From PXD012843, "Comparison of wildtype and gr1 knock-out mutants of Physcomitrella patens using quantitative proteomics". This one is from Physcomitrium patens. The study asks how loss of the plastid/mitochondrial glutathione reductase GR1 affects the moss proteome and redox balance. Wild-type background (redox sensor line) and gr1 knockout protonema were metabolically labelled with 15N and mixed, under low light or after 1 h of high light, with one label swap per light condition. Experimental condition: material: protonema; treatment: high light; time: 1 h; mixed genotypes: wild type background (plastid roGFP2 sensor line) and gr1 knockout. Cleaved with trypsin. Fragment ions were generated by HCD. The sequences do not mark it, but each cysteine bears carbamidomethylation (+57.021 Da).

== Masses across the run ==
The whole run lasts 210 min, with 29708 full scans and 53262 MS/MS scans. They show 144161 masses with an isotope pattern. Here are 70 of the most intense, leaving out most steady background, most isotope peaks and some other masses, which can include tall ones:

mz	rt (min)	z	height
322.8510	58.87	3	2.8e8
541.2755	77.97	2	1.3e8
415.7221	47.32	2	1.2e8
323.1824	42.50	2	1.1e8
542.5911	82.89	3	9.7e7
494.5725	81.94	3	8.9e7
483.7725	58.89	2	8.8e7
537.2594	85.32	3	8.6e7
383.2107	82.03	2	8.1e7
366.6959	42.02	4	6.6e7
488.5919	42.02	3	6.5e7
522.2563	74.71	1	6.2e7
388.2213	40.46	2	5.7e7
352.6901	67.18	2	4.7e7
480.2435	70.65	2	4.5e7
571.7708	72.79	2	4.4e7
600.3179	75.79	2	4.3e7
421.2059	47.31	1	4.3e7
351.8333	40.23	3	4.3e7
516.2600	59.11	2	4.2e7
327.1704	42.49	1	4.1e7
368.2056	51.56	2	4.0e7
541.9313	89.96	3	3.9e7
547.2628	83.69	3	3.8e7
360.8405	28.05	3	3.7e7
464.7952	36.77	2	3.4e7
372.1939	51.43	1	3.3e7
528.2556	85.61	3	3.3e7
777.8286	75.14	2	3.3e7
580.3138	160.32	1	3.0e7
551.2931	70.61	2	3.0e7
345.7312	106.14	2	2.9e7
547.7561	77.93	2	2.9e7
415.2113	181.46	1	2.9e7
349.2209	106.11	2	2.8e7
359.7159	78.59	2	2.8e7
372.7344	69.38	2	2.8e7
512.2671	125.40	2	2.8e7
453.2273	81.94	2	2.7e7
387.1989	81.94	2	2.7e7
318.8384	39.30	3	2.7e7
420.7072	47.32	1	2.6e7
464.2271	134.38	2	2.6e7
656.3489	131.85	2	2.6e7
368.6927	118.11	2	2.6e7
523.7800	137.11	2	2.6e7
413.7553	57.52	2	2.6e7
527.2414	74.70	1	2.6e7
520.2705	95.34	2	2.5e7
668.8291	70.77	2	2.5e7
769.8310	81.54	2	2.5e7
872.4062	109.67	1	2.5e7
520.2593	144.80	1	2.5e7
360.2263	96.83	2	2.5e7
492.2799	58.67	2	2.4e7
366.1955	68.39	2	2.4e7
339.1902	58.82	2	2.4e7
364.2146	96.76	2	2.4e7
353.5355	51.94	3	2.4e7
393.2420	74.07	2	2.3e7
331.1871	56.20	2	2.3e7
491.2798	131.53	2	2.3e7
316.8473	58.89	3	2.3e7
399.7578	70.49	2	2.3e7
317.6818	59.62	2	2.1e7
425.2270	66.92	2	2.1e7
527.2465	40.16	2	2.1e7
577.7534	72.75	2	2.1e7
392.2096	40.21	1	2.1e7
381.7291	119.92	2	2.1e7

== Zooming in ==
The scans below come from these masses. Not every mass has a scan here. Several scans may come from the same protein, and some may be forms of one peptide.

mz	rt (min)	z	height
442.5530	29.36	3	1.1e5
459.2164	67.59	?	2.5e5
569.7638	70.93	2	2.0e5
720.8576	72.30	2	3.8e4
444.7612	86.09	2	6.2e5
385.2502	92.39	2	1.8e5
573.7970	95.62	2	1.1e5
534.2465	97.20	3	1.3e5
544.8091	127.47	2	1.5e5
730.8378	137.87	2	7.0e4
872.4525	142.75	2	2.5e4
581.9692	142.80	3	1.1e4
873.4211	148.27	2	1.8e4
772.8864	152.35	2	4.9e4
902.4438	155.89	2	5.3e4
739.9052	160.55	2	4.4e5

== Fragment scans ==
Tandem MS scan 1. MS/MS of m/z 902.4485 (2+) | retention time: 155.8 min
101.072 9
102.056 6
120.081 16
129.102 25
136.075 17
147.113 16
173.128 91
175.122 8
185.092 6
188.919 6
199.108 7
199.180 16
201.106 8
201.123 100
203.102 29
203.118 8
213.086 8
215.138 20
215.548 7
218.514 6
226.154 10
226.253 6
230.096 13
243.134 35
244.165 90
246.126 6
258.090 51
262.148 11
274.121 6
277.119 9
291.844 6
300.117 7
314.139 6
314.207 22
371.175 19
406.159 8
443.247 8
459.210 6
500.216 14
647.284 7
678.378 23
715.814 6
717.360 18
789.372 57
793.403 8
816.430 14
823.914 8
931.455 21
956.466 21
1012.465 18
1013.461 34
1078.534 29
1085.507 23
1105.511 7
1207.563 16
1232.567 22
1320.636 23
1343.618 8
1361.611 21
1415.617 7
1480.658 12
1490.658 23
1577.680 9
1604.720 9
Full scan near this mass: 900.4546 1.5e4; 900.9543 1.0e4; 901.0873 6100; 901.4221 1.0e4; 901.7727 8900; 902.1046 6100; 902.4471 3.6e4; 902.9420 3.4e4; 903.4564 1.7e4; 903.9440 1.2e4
Fragment matches:
- y1+, 147.113
- y2+, 244.165
- y6+, 678.378
- y7+, 793.403
- y8+, 956.466
- y9+, 1085.507
- y10+, 1232.567
- y11+, 1361.611
- y12+, 1490.658
- b2+, 201.123
- b3+, 314.207
- b4+, 443.247
- y1-H2O+, 129.102
- y2-H2O+, 226.154
- y11-H2O+, 1343.618
- a2+, 173.128
- int. TI, 215.138
- int. IE, 243.134
- int. EF, 277.119
- int. EEF, 406.159
- imm E, 102.056
- imm F, 120.081
- imm Y, 136.075
Proposed peptides:
- TVIEEFEYDGYTIPK: 0.90
From: Cytochrome P450 (LOC112276049, A0A2K1II26)

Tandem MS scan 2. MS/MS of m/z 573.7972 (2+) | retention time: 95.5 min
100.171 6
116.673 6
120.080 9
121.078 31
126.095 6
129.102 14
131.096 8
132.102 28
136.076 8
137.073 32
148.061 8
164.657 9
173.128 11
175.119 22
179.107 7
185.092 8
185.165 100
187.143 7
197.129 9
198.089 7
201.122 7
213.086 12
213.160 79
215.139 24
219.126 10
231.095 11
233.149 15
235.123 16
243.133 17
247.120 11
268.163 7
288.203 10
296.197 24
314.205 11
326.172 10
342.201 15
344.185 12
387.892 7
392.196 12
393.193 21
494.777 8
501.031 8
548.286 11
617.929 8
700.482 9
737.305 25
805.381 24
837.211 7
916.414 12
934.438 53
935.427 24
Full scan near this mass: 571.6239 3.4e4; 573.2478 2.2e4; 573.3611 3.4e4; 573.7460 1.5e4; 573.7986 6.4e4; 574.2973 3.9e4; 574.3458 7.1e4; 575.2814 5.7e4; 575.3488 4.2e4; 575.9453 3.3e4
Fragment matches:
- y1+, 175.119
- y2+, 288.203
- y4+, 548.286
- y6+, 805.381
- b2+, 213.160
- b3+, 342.201
- y7-H2O+, 916.414
- a2+, 185.165
- a3+, 314.205
Proposed peptides:
- VLEEQMEIR: 0.99
From: Cytochrome P450 (LOC112276049, A0A2K1II26)

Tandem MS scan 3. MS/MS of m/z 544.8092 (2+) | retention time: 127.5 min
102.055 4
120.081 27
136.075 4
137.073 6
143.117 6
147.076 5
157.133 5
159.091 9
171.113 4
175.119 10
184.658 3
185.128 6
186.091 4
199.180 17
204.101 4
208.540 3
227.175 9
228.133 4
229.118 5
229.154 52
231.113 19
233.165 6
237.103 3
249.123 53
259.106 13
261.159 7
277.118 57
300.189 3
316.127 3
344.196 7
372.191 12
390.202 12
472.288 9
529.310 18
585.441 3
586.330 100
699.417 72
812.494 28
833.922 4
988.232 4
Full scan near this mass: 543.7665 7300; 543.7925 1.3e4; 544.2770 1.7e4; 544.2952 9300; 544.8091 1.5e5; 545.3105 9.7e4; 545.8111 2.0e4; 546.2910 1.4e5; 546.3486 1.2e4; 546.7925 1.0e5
Fragment matches:
- y1+, 175.119
- y4+, 472.288
- y5+, 529.310
- y6+, 586.330
- y7+, 699.417
- y8+, 812.494
- b2+, 277.118
- b3+, 390.202
- b2-H2O+, 259.106
- b3-H2O+, 372.191
- a1+, 102.055
- a2+, 249.123
- int. LG-CO, 143.117
- int. LG, 171.113
- int. IL-CO, 199.180
- int. IL, 227.175
- int. LGG, 228.133
- int. FI-CO, 233.165
- int. FI, 261.159
- imm F, 120.081
Proposed peptides:
- EFILGGPTVR: 0.99
From: Cytochrome P450 (LOC112276049, A0A2K1II26)

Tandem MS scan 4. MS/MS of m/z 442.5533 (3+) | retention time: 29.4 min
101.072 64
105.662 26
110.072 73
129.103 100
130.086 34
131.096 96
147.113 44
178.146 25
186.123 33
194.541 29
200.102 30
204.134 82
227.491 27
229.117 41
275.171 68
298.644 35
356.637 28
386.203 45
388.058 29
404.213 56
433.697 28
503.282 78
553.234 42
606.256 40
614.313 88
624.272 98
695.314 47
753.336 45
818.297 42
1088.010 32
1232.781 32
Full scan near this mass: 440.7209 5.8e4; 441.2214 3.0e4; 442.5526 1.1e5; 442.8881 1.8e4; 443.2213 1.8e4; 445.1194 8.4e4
Fragment matches:
- y1+, 147.113
- y2+, 204.134
- y3+, 275.171
- y4+, 404.213
- y5+, 503.282
- b6+, 553.234
- b7+, 624.272
- b8+, 695.314
- y1-H2O+, 129.103
- y1-NH3+, 130.086
- y2-H2O+, 186.123
- y4-H2O+, 386.203
- y6-NH3+, 614.313
- b7-H2O+, 606.256
- int. AQ, 200.102
- int. VE, 229.117
- imm Q, 101.072
- imm H, 110.072
Proposed peptides:
- AAHSADAAQVEAGK: 0.99
From: Uncharacterized protein (LOC112293580, A0A2K1L374)

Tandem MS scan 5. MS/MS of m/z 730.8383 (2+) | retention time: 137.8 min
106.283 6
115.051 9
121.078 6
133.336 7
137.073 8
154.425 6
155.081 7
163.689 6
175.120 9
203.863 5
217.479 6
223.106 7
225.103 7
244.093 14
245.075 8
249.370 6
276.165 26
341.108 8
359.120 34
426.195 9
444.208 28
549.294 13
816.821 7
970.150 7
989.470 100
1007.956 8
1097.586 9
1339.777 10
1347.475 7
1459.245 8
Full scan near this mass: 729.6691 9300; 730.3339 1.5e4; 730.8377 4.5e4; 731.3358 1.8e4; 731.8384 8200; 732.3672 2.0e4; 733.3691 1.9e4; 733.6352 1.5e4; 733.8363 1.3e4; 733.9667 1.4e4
Fragment matches:
- y1+, 175.120
- y2+, 276.165
- y8+, 989.470
- b2+, 115.051
- b3+, 244.093
- b4+, 359.120
- b4-H2O+, 341.108
- int. ED, 245.075
Proposed peptides:
- GGEDIPLSWDDTR: 0.99
From: Cytochrome P450 (LOC112276049, A0A2K1II26)

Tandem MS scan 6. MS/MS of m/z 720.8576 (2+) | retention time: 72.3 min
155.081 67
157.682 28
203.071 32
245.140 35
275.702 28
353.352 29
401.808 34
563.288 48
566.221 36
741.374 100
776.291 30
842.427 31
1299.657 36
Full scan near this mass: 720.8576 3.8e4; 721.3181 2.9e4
Fragment matches:
- y7+, 741.374
- y8+, 842.427
- b2+, 155.081
Proposed peptides:
- GPVSGEATPPVGDEK with an M+1 precursor: 0.60
- something else: 0.40
From: Uncharacterized protein (LOC112273308, A0A7I4C3X3), if the peptide is right

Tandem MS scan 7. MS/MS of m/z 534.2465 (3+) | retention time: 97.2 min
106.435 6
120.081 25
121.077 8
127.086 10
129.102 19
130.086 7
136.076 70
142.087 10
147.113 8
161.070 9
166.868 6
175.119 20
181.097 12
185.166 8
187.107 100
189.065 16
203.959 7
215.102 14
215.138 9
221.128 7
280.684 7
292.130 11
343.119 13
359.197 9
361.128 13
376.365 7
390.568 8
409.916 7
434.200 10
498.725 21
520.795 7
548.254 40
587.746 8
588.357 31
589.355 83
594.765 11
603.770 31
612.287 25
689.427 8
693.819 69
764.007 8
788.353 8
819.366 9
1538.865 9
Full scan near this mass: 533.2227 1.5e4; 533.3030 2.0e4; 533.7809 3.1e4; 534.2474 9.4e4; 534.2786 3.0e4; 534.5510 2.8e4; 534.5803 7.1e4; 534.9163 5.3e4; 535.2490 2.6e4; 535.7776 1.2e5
Fragment matches:
- y1+, 175.119
- y6++, 434.200
- y7++, 498.725
- y8++, 548.254
- y9++, 612.287
- y10++, 693.819
- b2+, 215.102
- y9-NH3++, 603.770
- a2+, 187.107
- int. YQ, 292.130
- imm Y, 136.076
Proposed peptides:
- DVYQVEEEYRDR: 0.99
From: Thioredoxin domain-containing protein (LOC112275382, A0A2K1ILR2)

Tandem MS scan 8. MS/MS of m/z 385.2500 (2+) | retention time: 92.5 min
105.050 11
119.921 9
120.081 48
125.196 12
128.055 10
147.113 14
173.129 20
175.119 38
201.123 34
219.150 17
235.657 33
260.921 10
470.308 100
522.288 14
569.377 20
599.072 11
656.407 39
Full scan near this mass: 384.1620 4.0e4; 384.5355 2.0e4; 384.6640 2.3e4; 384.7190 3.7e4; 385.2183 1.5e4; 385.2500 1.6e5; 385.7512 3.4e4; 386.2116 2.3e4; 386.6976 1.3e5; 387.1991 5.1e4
Fragment matches:
- y1+, 175.119
- y4+, 470.308
- y4++, 235.657
- y5+, 569.377
- y6+, 656.407
- b2+, 201.123
- a2+, 173.129
Proposed peptides:
- ISVPVVR: 0.85
- something else: 0.15
From: Uncharacterized protein (LOC112293580, A0A2K1L374)

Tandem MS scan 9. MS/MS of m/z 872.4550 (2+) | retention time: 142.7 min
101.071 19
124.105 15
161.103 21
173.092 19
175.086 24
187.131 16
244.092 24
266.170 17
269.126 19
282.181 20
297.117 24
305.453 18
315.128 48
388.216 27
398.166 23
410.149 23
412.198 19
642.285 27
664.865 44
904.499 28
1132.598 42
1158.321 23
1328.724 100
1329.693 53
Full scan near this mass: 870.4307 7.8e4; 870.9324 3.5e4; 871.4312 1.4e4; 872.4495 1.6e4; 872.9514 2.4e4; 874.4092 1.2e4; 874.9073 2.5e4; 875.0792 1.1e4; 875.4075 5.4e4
Fragment matches:
- y4+, 388.216
- y8+, 904.499
- y10+, 1132.598
- y12+, 1328.724
- y12++, 664.865
- b2+, 244.092
- b3+, 315.128
- b3-H2O+, 297.117
- b4-H2O+, 398.166
- int. AT, 173.092
- imm Q, 101.071
Proposed peptides:
- ENATPVEVFQQIGPSK: 0.90
From: Thioredoxin domain-containing protein (LOC112275382, A0A2K1ILR2)

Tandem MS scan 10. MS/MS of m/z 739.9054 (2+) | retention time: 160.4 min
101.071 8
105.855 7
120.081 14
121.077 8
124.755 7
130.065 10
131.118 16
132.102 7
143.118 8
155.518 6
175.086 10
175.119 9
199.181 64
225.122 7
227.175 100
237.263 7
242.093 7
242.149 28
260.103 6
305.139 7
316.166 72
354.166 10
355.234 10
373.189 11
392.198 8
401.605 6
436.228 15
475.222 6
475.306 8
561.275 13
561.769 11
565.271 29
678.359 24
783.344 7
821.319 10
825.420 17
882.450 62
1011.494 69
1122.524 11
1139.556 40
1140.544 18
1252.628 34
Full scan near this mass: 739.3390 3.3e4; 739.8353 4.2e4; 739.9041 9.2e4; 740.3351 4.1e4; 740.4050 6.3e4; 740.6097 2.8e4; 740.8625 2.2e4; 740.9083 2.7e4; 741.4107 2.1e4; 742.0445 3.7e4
Fragment matches:
- y1+, 175.119
- y3+, 436.228
- y4+, 565.271
- y5+, 678.359
- y6+, 825.420
- y7+, 882.450
- y8+, 1011.494
- y9+, 1139.556
- y10+, 1252.628
- b2+, 227.175
- y9-NH3+, 1122.524
- y9-H2O++, 561.275
- y9-NH3++, 561.769
- a2+, 199.181
- int. LQ, 242.149
- int. LLQ, 355.234
- imm Q, 101.071
- imm F, 120.081
Proposed peptides:
- ILLQEGFIENFR: 0.99
From: Small ribosomal subunit protein uS8c (rps8, Q6YXL1)

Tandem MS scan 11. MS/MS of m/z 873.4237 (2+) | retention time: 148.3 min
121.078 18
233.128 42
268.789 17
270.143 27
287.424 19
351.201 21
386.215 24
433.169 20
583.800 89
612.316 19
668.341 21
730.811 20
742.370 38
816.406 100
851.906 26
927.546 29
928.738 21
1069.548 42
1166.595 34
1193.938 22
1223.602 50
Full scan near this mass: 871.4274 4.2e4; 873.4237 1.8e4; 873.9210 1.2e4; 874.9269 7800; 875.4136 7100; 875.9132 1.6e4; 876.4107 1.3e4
Fragment matches:
- y3+, 386.215
- y7+, 816.406
- y10+, 1069.548
- y11+, 1166.595
- y11++, 583.800
- y12+, 1223.602
- y12++, 612.316
- y14++, 742.370
- int. PPGV, 351.201
- int. DPYG, 433.169
Proposed peptides:
- FDPYGPPGVPGFEPNR: 0.90
From: PI31 proteasome regulator N-terminal domain-containing protein (LOC112289503, A0A7I4AH06)

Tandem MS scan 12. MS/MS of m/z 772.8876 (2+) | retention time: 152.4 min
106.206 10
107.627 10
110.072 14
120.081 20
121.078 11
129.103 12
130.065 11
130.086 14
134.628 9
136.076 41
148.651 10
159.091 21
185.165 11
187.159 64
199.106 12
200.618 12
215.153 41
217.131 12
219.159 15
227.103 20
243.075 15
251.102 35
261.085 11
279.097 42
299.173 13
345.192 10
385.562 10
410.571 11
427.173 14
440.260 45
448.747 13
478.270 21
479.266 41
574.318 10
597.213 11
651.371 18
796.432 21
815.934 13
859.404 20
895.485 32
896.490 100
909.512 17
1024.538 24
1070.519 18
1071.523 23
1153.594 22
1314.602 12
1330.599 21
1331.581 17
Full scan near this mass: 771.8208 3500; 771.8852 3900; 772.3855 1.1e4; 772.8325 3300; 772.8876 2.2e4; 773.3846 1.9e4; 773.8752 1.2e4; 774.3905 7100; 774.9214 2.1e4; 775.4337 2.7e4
Fragment matches:
- y4+, 440.260
- y7+, 796.432
- y8+, 909.512
- y9+, 1024.538
- y10+, 1153.594
- b2+, 279.097
- b2-H2O+, 261.085
- a2+, 251.102
- imm Y, 136.076
Proposed peptides:
- DYLEDINEIPAPR: 0.99
From: Squalene synthase (LOC112280540, A0A2K1KX43)

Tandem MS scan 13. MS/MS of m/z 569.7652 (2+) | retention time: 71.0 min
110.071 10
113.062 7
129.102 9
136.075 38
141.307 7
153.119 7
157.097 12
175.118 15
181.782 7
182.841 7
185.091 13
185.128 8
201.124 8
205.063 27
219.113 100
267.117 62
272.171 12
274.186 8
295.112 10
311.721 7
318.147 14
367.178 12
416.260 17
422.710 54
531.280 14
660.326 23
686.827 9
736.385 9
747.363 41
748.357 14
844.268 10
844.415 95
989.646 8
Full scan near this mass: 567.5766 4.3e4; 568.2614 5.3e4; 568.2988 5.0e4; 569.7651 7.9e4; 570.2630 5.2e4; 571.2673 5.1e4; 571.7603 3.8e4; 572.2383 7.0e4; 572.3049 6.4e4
Fragment matches:
- y1+, 175.118
- y2+, 274.186
- y4+, 416.260
- y5+, 531.280
- y6+, 660.326
- y7+, 747.363
- y8+, 844.415
- y8++, 422.710
- b2+, 295.112
- a2+, 267.117
- int. PS-CO, 157.097
- int. PS, 185.091
- imm Y, 136.075
Proposed peptides:
- YMPSEDAAVR: 0.99
From: ATP-dependent Clp protease proteolytic subunit (LOC112291445, A0A2K1JHL7)

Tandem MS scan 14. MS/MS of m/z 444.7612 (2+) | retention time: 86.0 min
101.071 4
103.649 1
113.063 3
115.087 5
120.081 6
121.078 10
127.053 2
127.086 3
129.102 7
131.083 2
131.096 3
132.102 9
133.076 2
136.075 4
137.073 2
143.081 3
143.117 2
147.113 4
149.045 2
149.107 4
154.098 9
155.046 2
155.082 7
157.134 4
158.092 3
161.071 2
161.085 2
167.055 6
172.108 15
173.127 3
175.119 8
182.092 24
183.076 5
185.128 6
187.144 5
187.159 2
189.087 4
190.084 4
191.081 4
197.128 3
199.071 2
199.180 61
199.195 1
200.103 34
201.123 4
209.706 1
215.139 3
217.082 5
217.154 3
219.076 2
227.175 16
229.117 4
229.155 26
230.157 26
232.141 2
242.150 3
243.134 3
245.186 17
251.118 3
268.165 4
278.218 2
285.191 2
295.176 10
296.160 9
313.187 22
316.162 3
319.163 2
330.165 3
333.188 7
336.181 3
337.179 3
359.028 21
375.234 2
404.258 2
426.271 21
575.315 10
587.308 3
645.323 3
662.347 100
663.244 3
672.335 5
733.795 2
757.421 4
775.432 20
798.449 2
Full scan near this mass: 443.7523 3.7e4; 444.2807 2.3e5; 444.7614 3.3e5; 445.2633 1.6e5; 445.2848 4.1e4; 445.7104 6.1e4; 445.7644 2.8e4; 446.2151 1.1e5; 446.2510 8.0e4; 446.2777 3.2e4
Fragment matches:
- y1+, 175.119
- y2+, 232.141
- y3+, 333.188
- y5+, 575.315
- y6+, 662.347
- y7+, 775.432
- b2+, 227.175
- y1-NH3+, 158.092
- y3-NH3+, 316.162
- y6-NH3+, 645.323
- y7-H2O+, 757.421
- a2+, 199.180
- int. LSE, 330.165
Proposed peptides:
- ILSEITGR: 0.98
From: ATP-dependent Clp protease proteolytic subunit (LOC112293411, A0A7I4B4G7)

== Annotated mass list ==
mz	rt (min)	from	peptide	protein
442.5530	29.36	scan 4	AAHSADAAQVEAGK	Uncharacterized protein (A0A2K1L374)
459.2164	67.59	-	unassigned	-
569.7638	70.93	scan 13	YMPSEDAAVR	ATP-dependent Clp protease proteolytic subunit (A0A2K1JHL7)
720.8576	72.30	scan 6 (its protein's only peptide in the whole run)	GPVSGEATPPVGDEK with an M+1 precursor (uncertain)	Uncharacterized protein (A0A7I4C3X3), if the peptide is right (rests on one peptide)
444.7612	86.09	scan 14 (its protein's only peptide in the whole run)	ILSEITGR	ATP-dependent Clp protease proteolytic subunit (A0A7I4B4G7) (rests on one peptide)
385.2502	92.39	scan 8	ISVPVVR	Uncharacterized protein (A0A2K1L374)
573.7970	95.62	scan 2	VLEEQMEIR	Cytochrome P450 (A0A2K1II26)
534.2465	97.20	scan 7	DVYQVEEEYRDR	Thioredoxin domain-containing protein (A0A2K1ILR2)
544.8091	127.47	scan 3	EFILGGPTVR	Cytochrome P450 (A0A2K1II26)
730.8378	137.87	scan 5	GGEDIPLSWDDTR	Cytochrome P450 (A0A2K1II26)
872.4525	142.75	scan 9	ENATPVEVFQQIGPSK	Thioredoxin domain-containing protein (A0A2K1ILR2)
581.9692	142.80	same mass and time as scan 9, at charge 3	ENATPVEVFQQIGPSK	Thioredoxin domain-containing protein (A0A2K1ILR2)
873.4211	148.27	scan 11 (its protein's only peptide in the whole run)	FDPYGPPGVPGFEPNR	PI31 proteasome regulator N-terminal domain-containing protein (A0A7I4AH06) (rests on one peptide)
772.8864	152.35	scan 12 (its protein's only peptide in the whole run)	DYLEDINEIPAPR	Squalene synthase (A0A2K1KX43) (rests on one peptide)
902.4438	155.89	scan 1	TVIEEFEYDGYTIPK	Cytochrome P450 (A0A2K1II26)
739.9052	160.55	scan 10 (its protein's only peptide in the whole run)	ILLQEGFIENFR	rps8 (rests on one peptide)

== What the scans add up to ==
- Scans 1, 2, 3 and 5: 4 peptides of Cytochrome P450 (LOC112276049, A0A2K1II26). These scans cover residues 183-192, 331-339, 343-355 and 380-394 of its 498 residues.
- Scans 4 and 8: 2 peptides of Uncharacterized protein (LOC112293580, A0A2K1L374). These scans cover residues 17-30 and 209-215 of its 323 residues.
- Scans 7 and 9: 2 peptides of Thioredoxin domain-containing protein (LOC112275382, A0A2K1ILR2). These scans cover residues 175-190 and 259-270 of its 363 residues.